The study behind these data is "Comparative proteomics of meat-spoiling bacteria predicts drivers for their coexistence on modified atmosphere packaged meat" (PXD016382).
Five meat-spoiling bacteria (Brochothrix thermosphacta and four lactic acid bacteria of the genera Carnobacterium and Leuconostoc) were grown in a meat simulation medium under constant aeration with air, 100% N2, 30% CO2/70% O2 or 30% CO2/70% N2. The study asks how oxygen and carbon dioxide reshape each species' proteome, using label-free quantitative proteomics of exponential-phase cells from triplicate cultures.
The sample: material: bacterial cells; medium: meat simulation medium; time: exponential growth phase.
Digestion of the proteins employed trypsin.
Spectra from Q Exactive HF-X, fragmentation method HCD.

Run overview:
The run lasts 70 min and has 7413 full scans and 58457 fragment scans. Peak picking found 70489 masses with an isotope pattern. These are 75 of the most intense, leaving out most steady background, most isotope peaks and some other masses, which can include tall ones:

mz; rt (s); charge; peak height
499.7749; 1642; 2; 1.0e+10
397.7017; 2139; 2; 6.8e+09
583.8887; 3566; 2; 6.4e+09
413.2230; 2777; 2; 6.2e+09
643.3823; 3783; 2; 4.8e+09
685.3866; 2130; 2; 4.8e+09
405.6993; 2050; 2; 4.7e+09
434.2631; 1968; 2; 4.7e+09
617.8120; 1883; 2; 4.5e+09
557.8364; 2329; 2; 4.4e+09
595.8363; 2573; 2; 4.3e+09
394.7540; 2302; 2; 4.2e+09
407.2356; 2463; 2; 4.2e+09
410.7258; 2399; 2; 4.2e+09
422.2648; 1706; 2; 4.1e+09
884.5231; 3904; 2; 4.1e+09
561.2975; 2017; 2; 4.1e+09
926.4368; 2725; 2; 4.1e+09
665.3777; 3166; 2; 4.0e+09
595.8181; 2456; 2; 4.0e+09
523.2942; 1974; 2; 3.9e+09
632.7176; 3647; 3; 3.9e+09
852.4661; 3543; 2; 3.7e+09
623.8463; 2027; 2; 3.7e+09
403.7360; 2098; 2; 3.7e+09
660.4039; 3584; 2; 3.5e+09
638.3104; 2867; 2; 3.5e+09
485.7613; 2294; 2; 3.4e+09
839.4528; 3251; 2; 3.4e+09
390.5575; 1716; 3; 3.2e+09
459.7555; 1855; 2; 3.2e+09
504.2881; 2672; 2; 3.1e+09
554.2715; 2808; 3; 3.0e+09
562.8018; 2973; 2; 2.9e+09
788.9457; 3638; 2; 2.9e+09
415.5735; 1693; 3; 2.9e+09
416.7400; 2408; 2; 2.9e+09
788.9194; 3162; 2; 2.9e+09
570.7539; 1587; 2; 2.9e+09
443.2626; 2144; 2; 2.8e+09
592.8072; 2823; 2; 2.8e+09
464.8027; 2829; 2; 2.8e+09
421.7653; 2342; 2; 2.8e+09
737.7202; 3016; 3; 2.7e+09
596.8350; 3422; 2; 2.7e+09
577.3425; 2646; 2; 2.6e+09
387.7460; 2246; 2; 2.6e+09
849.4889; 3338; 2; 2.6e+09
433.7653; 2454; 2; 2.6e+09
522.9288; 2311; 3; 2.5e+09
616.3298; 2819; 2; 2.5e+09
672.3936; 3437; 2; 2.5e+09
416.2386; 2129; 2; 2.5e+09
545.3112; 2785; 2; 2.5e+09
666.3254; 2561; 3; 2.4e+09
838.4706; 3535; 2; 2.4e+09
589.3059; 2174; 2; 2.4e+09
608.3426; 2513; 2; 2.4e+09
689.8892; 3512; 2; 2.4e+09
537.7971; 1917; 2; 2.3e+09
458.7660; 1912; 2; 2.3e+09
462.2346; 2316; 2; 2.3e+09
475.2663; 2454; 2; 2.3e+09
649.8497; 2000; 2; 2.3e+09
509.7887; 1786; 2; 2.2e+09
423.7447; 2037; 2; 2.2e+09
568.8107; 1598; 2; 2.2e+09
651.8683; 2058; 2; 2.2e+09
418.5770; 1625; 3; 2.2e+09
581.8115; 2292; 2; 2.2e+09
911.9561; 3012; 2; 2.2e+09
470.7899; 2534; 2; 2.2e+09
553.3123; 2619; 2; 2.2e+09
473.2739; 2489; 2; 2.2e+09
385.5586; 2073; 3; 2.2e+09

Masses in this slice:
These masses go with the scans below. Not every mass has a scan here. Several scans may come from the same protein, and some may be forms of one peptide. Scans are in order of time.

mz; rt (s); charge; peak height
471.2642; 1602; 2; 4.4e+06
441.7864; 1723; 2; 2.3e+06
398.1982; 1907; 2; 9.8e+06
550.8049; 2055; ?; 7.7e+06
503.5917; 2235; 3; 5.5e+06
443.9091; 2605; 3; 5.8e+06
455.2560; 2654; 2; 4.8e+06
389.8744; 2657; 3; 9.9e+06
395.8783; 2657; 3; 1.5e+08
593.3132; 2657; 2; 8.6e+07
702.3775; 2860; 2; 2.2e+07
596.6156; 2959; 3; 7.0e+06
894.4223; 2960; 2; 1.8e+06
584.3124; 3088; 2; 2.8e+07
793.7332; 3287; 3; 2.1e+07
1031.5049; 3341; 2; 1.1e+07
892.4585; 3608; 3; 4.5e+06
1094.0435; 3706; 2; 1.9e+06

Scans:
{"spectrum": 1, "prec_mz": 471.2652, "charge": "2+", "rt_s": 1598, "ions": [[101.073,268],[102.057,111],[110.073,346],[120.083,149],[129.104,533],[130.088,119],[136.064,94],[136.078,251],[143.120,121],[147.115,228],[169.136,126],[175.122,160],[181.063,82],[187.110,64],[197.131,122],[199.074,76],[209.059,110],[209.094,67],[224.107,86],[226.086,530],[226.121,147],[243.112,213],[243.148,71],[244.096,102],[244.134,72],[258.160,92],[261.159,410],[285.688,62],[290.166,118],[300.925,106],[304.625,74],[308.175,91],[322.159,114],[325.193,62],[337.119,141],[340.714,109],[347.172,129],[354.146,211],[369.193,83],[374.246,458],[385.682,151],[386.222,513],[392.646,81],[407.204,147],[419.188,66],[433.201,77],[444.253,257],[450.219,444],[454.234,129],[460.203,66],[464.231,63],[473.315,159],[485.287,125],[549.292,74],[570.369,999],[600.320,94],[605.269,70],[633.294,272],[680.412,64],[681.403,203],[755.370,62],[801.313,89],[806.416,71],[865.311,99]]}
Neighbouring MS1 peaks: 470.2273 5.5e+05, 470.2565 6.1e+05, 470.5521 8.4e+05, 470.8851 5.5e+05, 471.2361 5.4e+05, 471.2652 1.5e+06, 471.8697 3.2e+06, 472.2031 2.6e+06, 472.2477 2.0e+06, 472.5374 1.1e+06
Candidate peptides: {"ENQPVLNK": "99%"}
Peak annotations: 147.115 is y1; 261.159 is y2; 374.246 is y3; 473.315 is y4; 570.369 is y5; 285.688 is y5++; 244.096 is b2; 129.104 is y1-H2O; 130.088 is y1-NH3; 243.148 is y2-H2O; 244.134 is y2-NH3; 681.403 is y6-NH3; 226.086 is b2-H2O; 354.146 is b3-H2O; 102.057 is a1; 325.193 is QPV internal; 101.073 is Q immonium

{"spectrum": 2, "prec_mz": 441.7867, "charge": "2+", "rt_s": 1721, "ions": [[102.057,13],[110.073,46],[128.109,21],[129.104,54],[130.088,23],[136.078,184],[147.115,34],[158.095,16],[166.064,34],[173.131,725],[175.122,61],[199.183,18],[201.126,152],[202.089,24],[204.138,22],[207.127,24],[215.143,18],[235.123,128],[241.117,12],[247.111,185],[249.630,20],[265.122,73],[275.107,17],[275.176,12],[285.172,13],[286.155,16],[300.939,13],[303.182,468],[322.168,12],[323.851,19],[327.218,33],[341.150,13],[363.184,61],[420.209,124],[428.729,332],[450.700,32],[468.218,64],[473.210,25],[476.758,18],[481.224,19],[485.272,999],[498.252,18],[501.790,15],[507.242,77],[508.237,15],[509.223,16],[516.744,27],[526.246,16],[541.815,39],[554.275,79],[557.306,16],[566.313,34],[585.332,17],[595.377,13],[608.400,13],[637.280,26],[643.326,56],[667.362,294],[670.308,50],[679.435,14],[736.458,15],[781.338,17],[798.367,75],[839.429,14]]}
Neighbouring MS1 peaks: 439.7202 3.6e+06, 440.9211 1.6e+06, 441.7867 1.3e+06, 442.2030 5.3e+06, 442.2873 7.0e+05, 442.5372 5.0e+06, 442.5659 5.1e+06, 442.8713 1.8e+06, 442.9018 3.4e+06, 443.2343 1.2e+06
Candidate peptides: {"RPQLLAGK": "90%"}
Peak annotations: 147.115 is y1; 204.138 is y2; 275.176 is y3; 608.400 is b5; 679.435 is b6; 736.458 is b7; 129.104 is y1-H2O; 130.088 is y1-NH3
Probable second peptide in the scan: EYPHQYSGGMR/3 at m/z 442.20, with 175.122 is y1; 363.184 is y3; 420.209 is y4; 507.242 is y5; 670.308 is y6; 798.367 is y7

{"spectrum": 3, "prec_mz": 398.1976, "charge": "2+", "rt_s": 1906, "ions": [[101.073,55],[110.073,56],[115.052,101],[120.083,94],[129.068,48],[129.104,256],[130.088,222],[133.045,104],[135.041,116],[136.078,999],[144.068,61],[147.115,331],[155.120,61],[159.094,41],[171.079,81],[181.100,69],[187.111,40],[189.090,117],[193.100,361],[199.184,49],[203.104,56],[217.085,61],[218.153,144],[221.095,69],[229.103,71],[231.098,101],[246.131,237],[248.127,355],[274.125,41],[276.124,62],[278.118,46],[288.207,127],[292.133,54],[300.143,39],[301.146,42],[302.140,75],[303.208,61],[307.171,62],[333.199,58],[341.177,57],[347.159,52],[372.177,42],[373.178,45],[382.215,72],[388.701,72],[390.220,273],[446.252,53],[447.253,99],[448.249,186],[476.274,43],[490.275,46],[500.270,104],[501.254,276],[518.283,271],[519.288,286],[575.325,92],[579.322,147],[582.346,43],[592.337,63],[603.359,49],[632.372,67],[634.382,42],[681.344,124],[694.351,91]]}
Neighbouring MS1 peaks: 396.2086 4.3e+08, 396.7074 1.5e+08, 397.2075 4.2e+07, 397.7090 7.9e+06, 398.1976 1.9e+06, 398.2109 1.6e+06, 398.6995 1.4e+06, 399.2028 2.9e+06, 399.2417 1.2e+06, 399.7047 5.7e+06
Candidate peptides: {"GGYQGWK": "90%"}
Peak annotations: 147.115 is y1; 333.199 is y2; 390.220 is y3; 518.283 is y4; 681.344 is y5; 341.177 is y5++; 115.052 is b2; 278.118 is b3; 129.104 is y1-H2O; 130.088 is y1-NH3; 500.270 is y4-H2O; 501.254 is y4-NH3; 101.073 is Q immonium; 136.078 is Y immonium; 159.094 is W immonium

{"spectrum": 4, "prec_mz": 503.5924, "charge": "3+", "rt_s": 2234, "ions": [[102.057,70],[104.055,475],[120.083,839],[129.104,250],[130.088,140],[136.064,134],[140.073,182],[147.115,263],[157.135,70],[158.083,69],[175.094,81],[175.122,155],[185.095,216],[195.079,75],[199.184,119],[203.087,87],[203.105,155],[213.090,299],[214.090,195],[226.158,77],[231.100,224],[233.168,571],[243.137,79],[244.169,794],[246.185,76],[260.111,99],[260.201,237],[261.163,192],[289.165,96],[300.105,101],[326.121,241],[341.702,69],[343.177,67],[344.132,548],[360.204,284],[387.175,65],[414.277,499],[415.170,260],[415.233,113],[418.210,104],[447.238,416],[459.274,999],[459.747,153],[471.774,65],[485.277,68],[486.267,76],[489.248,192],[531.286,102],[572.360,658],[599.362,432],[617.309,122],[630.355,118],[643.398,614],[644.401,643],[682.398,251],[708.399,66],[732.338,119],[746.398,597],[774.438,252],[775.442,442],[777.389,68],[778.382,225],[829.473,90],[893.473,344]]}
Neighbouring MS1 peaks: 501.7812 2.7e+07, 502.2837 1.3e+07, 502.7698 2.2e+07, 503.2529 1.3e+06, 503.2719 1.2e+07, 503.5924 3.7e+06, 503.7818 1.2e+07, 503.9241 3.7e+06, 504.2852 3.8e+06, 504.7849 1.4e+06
Candidate peptides: {"SKDSLVFDQAENR": "90%"}
Peak annotations: 175.122 is y1; 289.165 is y2; 418.210 is y3; 489.248 is y4; 617.309 is y5; 732.338 is y6; 531.286 is b5; 630.355 is b6; 102.057 is E immonium; 120.083 is F immonium
Probable second peptide in the scan: ETMAIVNAR/2 at m/z 502.77, with 231.100 is b2; 360.204 is y3; 459.274 is y4; 572.360 is y5; 643.398 is y6; 774.438 is y7

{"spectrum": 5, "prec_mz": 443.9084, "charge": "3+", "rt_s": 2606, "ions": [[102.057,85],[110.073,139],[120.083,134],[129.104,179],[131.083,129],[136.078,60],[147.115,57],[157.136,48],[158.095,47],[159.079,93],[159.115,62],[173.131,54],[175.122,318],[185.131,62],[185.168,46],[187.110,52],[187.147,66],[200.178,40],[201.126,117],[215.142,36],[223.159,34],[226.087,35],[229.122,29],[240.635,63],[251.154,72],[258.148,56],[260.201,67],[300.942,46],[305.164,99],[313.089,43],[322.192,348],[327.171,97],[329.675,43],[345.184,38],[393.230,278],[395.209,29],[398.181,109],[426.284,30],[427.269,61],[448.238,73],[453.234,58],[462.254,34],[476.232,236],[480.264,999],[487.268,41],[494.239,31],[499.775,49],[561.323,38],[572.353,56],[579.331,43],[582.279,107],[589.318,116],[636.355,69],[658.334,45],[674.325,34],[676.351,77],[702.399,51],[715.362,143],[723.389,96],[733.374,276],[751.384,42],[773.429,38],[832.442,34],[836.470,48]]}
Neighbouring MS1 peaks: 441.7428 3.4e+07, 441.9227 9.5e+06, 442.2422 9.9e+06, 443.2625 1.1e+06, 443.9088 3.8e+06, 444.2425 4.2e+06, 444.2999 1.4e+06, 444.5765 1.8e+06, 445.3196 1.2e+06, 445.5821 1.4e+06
Candidate peptides: {"ENIHLSGVSAFR": "99%"}
Peak annotations: 175.122 is y1; 322.192 is y2; 393.230 is y3; 480.264 is y4; 240.635 is y4++; 579.331 is y5; 636.355 is y6; 723.389 is y7; 836.470 is y8; 487.268 is y9++; 494.239 is b4; 751.384 is b7; 158.095 is y1-NH3; 305.164 is y2-NH3; 462.254 is y4-H2O; 561.323 is y5-H2O; 226.087 is b2-H2O; 476.232 is b4-H2O; 589.318 is b5-H2O; 676.351 is b6-H2O; 733.374 is b7-H2O; 832.442 is b8-H2O; 102.057 is a1; 131.083 is SA-CO internal; 159.079 is SA internal; 159.115 is VS-CO internal; 173.131 is LS-CO internal; 187.110 is VS internal; 201.126 is LS internal; 223.159 is IH-CO internal; 251.154 is IH internal; 258.148 is LSG internal; 395.209 is HLSG internal; 110.073 is H immonium; 120.083 is F immonium

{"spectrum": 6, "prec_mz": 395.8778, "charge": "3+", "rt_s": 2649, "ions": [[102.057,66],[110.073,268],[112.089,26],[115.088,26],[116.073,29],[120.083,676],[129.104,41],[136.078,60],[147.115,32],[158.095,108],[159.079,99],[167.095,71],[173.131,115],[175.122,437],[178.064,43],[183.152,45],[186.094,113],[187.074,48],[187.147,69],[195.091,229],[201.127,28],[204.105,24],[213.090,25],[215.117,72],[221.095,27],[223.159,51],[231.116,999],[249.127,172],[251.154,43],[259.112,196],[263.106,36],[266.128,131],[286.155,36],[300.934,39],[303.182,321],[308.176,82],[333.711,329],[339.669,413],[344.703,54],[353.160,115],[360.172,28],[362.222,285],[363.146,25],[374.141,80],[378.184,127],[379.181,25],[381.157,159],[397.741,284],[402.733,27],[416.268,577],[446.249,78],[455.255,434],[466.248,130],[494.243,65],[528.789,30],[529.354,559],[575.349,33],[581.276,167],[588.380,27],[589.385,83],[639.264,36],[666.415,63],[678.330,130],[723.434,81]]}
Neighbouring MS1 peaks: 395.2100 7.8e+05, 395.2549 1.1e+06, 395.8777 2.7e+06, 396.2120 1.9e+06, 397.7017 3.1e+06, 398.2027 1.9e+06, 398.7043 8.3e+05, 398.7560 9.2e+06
Candidate peptides: {"EFDAGHILGAR": "99%"}
Peak annotations: 175.122 is y1; 303.182 is y3; 416.268 is y4; 529.354 is y5; 666.415 is y6; 333.711 is y6++; 723.434 is y7; 362.222 is y7++; 397.741 is y8++; 455.255 is y9++; 528.789 is y10++; 158.095 is y1-NH3; 286.155 is y3-NH3; 446.249 is y9-H2O++; 259.112 is b2-H2O; 374.141 is b3-H2O; 639.264 is b6-H2O; 102.057 is a1; 249.127 is a2; 159.079 is DA-CO internal; 167.095 is GH-CO internal; 187.074 is DA internal; 195.091 is GH internal; 223.159 is HI-CO internal; 251.154 is HI internal; 263.106 is FD internal; 266.128 is AGH internal; 308.176 is GHI internal; 381.157 is DAGH internal; 110.073 is H immonium; 112.089 is R-NH3 immonium; 120.083 is F immonium

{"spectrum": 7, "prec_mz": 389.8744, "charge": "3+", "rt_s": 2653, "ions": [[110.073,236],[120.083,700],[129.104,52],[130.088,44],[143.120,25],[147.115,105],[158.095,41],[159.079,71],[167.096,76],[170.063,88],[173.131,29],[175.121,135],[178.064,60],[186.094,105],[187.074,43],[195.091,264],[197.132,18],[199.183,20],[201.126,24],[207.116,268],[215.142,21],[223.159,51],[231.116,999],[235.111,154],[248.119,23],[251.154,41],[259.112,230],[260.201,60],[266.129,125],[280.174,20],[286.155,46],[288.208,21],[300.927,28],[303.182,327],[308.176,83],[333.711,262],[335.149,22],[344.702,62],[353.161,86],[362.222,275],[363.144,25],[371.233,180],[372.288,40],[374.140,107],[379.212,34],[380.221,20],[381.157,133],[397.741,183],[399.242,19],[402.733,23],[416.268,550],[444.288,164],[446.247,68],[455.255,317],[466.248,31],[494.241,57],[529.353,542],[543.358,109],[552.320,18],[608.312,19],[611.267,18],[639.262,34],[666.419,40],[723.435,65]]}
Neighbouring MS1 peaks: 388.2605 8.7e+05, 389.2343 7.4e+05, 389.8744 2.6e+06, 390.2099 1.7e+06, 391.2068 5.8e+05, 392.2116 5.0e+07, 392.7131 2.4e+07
Against scan 6, this peptide measures about 18.01 Da lighter. Shared peaks include scan 6's y4, y5, y6, y6++, y7, y7++, y8++ and y9++.
Candidate peptides: {"(pyro)-EFDAGHILGAR": "75%"}
Peak annotations: 175.121 is y1; 303.182 is y3; 416.268 is y4; 529.353 is y5; 666.419 is y6; 333.711 is y6++; 723.435 is y7; 362.222 is y7++; 397.741 is y8++; 455.255 is y9++; 259.112 is b2; 374.140 is b3; 639.262 is b6; 158.095 is y1-NH3; 286.155 is y3-NH3; 399.242 is y4-NH3; 446.247 is y9-H2O++; 231.116 is a2; 611.267 is a6; 159.079 is DA-CO internal; 167.096 is GH-CO internal; 187.074 is DA internal; 195.091 is GH internal; 223.159 is HI-CO internal; 251.154 is HI internal; 266.129 is AGH internal; 308.176 is GHI internal; 379.212 is AGHI internal; 381.157 is DAGH internal; 110.073 is H immonium; 120.083 is F immonium

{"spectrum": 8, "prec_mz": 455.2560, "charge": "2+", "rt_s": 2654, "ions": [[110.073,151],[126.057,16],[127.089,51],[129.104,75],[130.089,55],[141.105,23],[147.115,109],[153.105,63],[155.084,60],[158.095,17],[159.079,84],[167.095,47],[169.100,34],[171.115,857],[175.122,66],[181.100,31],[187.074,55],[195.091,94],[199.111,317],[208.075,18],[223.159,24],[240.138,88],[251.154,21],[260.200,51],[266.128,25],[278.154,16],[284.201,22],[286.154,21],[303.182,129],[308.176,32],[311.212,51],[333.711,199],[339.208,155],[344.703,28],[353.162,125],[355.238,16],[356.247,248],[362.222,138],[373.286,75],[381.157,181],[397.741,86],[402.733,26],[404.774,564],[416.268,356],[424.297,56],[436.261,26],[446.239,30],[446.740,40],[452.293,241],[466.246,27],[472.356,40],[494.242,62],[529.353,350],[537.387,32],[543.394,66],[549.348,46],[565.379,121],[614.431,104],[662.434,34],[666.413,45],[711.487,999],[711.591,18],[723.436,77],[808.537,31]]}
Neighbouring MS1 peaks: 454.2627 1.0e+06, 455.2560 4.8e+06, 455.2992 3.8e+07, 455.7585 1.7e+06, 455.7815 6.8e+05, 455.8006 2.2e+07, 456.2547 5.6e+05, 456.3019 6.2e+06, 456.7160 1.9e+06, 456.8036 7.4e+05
Against scan 6, this peptide measures about 276.11 Da lighter. Recurring here: that scan's y3, y4, y5, y6, y6++, y7, y7++ and y8++.
Candidate peptides: {"DAGHILGAR": "99%"}
Peak annotations: 175.122 is y1; 303.182 is y3; 416.268 is y4; 529.353 is y5; 666.413 is y6; 333.711 is y6++; 723.436 is y7; 362.222 is y7++; 397.741 is y8++; 187.074 is b2; 381.157 is b4; 494.242 is b5; 158.095 is y1-NH3; 286.154 is y3-NH3; 159.079 is a2; 353.162 is a4; 466.246 is a5; 446.740 is precursor-NH3++; 266.128 is AGH internal; 284.201 is ILG internal; 308.176 is GHI internal; 355.238 is ILGA internal; 110.073 is H immonium

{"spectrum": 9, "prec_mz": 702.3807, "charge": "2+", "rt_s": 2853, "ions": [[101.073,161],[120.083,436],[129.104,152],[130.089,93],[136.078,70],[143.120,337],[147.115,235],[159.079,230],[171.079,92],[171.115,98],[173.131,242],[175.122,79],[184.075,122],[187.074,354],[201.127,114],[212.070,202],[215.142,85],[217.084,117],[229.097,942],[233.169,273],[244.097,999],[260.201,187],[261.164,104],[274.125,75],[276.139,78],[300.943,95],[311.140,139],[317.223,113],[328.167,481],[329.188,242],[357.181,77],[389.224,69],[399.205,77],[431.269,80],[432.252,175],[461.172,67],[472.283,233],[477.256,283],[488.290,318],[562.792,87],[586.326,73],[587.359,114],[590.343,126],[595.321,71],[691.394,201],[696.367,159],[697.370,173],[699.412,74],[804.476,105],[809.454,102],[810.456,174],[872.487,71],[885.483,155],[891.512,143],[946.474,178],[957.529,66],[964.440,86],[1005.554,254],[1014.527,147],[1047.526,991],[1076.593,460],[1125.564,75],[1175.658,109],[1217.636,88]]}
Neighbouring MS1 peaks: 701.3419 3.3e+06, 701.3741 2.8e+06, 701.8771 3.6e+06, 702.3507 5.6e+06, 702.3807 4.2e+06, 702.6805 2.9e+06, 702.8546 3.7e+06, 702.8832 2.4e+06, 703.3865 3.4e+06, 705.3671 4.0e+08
Candidate peptides: {"NNVANSLTIGC(cam)LK": "99%"}
Peak annotations: 147.115 is y1; 260.201 is y2; 477.256 is y4; 590.343 is y5; 691.394 is y6; 804.476 is y7; 891.512 is y8; 1005.554 is y9; 1076.593 is y10; 1175.658 is y11; 229.097 is b2; 328.167 is b3; 399.205 is b4; 129.104 is y1-H2O; 130.089 is y1-NH3; 212.070 is b2-NH3; 311.140 is b3-NH3

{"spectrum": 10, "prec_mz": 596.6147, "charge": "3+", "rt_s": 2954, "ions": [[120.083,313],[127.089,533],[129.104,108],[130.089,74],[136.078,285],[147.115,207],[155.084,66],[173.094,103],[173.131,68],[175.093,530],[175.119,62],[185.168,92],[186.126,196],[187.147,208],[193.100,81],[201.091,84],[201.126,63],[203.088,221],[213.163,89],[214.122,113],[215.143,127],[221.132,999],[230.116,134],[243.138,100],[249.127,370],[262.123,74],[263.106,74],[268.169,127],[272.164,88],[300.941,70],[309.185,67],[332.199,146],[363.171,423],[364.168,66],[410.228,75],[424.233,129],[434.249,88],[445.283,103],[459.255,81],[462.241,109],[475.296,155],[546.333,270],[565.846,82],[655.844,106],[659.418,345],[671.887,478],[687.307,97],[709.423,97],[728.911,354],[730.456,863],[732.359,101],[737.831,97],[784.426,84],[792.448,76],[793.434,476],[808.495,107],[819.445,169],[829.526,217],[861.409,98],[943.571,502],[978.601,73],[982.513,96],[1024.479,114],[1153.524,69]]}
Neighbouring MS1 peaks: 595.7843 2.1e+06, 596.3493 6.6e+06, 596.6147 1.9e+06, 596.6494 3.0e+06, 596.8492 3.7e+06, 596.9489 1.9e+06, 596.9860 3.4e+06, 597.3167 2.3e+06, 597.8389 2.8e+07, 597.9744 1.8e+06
Candidate peptides: {"EAITGYEYESWHFR": "90%"}
Peak annotations: 175.119 is y1; 459.255 is y3; 732.359 is y5; 861.409 is y6; 1024.479 is y7; 1153.524 is y8; 687.307 is y10++; 737.831 is y11++; 201.091 is b2; 173.094 is a2; 120.083 is F immonium; 136.078 is Y immonium

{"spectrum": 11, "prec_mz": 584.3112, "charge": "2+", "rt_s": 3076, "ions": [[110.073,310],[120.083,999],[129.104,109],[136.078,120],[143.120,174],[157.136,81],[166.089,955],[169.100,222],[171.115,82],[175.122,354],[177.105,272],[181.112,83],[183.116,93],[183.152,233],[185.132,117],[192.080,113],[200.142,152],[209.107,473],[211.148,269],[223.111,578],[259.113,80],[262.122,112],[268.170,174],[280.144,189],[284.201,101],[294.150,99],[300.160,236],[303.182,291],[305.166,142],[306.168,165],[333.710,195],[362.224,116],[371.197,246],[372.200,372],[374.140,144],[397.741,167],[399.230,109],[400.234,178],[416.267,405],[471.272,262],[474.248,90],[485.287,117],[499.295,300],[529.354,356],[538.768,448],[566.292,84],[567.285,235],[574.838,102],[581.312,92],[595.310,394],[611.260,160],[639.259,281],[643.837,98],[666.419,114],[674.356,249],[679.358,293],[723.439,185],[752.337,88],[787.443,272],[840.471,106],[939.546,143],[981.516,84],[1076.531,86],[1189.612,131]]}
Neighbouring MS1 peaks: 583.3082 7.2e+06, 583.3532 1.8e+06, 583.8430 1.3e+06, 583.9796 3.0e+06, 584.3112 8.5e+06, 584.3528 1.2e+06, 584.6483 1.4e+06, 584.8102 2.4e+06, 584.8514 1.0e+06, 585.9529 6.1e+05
Against scan 6, this peptide measures about 18.00 Da lighter. Recurring here: that scan's y3, y4, y5, y6, y6++, y7, y7++ and y8++.
Candidate peptides: {"(pyro)-EFDAGHILGAR": "70%"}
Peak annotations: 175.122 is y1; 303.182 is y3; 416.267 is y4; 529.354 is y5; 666.419 is y6; 333.710 is y6++; 723.439 is y7; 362.224 is y7++; 397.741 is y8++; 259.113 is b2; 374.140 is b3; 639.259 is b6; 284.201 is ILG internal; 110.073 is H immonium; 120.083 is F immonium

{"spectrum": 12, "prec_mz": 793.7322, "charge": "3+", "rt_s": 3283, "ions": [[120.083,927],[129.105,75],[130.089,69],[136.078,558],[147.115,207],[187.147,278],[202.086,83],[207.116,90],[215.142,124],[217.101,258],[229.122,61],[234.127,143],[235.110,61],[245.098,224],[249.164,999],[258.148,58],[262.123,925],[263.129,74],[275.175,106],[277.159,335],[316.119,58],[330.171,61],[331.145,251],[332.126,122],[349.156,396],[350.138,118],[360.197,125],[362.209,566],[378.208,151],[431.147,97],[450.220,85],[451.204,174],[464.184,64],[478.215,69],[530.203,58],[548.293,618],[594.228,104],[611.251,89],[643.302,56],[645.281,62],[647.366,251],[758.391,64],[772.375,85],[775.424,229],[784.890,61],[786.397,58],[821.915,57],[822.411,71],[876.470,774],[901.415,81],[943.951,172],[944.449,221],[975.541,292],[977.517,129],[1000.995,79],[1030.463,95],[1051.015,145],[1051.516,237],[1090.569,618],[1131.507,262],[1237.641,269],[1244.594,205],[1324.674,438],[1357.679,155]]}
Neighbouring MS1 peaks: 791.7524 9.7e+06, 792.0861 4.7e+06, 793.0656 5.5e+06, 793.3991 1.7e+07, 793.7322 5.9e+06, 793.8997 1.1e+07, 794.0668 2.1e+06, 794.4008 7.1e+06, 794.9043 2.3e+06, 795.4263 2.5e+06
Candidate peptides: no confident match

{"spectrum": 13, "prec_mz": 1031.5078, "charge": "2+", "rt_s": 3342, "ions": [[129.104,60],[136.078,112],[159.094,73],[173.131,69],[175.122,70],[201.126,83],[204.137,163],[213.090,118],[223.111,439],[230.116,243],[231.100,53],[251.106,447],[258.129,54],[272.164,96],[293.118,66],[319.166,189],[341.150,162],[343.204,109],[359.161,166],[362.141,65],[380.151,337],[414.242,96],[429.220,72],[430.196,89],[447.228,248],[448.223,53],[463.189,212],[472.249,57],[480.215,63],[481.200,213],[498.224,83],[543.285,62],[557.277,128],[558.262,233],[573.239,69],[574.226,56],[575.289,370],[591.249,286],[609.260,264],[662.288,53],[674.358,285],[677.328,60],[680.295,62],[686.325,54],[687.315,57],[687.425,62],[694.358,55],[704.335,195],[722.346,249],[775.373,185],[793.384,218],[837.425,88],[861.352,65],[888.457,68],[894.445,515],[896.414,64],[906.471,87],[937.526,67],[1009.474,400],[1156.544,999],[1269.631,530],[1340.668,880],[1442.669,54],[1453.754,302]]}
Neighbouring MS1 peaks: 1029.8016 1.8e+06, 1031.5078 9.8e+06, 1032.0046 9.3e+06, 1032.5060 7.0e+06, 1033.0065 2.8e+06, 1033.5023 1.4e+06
Candidate peptides: {"SYETQIAIFDGYVQQDGK": "99%"}
Peak annotations: 204.137 is y2; 319.166 is y3; 447.228 is y4; 575.289 is y5; 674.358 is y6; 837.425 is y7; 894.445 is y8; 1009.474 is y9; 1156.544 is y10; 1269.631 is y11; 1340.668 is y12; 1453.754 is y13; 251.106 is b2; 380.151 is b3; 481.200 is b4; 609.260 is b5; 722.346 is b6; 793.384 is b7; 906.471 is b8; 129.104 is y1-H2O; 429.220 is y4-H2O; 430.196 is y4-NH3; 557.277 is y5-H2O; 558.262 is y5-NH3; 362.141 is b3-H2O; 463.189 is b4-H2O; 591.249 is b5-H2O; 704.335 is b6-H2O; 775.373 is b7-H2O; 888.457 is b8-H2O; 223.111 is a2; 213.090 is ET-H2O internal; 230.116 is TQ internal; 231.100 is ET internal; 293.118 is YE internal; 341.150 is ETQ-H2O internal; 343.204 is TQI internal; 359.161 is ETQ internal; 414.242 is TQIA internal; 448.223 is GYVQ internal; 472.249 is ETQI internal; 136.078 is Y immonium

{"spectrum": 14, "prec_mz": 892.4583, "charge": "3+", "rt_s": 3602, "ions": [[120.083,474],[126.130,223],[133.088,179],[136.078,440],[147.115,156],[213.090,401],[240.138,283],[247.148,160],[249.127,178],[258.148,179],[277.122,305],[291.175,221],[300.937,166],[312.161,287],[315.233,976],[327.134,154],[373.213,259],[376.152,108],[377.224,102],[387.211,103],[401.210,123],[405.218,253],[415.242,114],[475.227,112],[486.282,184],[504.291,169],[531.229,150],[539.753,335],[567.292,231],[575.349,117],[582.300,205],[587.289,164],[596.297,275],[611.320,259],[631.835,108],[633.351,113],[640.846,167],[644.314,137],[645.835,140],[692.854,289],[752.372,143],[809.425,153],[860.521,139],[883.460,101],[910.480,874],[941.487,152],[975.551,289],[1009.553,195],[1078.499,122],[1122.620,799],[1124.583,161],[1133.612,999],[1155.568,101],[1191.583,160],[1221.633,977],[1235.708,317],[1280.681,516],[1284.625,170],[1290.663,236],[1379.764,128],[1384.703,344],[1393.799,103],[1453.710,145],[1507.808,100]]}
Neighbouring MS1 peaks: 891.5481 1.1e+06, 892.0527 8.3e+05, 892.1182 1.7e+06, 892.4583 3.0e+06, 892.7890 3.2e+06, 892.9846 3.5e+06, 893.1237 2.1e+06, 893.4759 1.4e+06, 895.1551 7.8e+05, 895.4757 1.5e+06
Candidate peptides: {"FPDKYTPNDLVYPDVPFVFGSEK isolated at M+1": "90%"}
Peak annotations: 147.115 is y1; 910.480 is y8; 1009.553 is y9; 1124.583 is y10; 1221.633 is y11; 611.320 is y11++; 1384.703 is y12; 692.854 is y12++; 752.372 is b6; 1078.499 is b9; 539.753 is b9++; 1191.583 is b10; 596.297 is b10++; 1290.663 is b11; 645.835 is b11++; 1453.710 is b12; 258.148 is y2-H2O; 587.289 is b10-H2O++; 312.161 is PDV internal; 327.134 is PND internal; 475.227 is VYPD internal; 120.083 is F immonium; 136.078 is Y immonium

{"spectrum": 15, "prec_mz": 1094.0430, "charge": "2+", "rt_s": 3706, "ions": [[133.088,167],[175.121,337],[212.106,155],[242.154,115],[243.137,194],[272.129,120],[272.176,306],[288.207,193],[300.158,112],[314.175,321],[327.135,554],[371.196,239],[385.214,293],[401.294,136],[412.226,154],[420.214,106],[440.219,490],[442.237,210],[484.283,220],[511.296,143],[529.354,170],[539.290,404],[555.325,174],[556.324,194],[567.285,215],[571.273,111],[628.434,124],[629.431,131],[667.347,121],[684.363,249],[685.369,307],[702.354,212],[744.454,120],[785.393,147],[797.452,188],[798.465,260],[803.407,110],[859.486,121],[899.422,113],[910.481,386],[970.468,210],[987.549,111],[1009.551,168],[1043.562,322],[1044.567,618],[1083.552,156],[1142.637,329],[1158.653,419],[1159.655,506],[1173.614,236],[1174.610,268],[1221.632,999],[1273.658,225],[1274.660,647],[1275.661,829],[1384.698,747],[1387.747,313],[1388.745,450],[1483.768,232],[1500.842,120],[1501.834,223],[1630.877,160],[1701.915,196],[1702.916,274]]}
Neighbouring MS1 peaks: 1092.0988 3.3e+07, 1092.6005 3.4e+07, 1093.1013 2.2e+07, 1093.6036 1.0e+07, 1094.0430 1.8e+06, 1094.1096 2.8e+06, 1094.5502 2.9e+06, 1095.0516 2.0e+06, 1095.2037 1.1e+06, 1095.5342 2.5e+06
Candidate peptides: {"YTPNDLVYPDVPFVFGSEK": "90%"}
Peak annotations: 420.214 is y4; 567.285 is y5; 910.481 is y8; 1009.551 is y9; 1221.632 is y11; 1384.698 is y12; 1483.768 is y13; 803.407 is b7; 785.393 is b7-H2O

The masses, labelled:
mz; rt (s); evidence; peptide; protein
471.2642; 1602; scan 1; ENQPVLNK; ldcB
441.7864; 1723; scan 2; RPQLLAGK; argF
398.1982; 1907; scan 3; GGYQGWK; yqhL
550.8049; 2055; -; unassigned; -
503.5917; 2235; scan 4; SKDSLVFDQAENR; argF
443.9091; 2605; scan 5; ENIHLSGVSAFR; ldcB
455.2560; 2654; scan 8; DAGHILGAR; yqhL
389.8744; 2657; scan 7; (pyro)-EFDAGHILGAR (uncertain); yqhL, if the peptide is right
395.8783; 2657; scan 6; EFDAGHILGAR; yqhL
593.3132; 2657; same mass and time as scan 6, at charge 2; EFDAGHILGAR; yqhL
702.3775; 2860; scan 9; NNVANSLTIGC(cam)LK; argF
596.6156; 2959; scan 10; EAITGYEYESWHFR; ldcB
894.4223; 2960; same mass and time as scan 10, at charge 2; EAITGYEYESWHFR; ldcB
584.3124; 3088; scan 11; (pyro)-EFDAGHILGAR (uncertain); yqhL, if the peptide is right
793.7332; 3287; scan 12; unassigned; -
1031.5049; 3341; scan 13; SYETQIAIFDGYVQQDGK; ldcB
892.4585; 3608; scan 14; FPDKYTPNDLVYPDVPFVFGSEK isolated at M+1; ldcB
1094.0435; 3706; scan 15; YTPNDLVYPDVPFVFGSEK; ldcB

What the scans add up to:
- Scans 1, 5, 10, 13, 14 and 15: 6 peptides of D-alanyl-D-alanine carboxypeptidase lipoprotein (ldcB, A0A2X0QBS9). These scans cover residues 51-58, 80-102, 126-155 and 218-231 of its 261 residues.
- Scans 2, 4 and 9: 3 peptides of Ornithine carbamoyltransferase (argF, A0A1D2LJ83). These scans cover residues 37-44, 163-175 and 300-312 of its 327 residues.
- Scans 3, 6 and 8: 3 peptides of Putative sulfur transferase (yqhL, A0A2X0QVP0). These scans cover residues 54-64 and 114-120 of its 126 residues. Scans 7 and 11 may belong here too.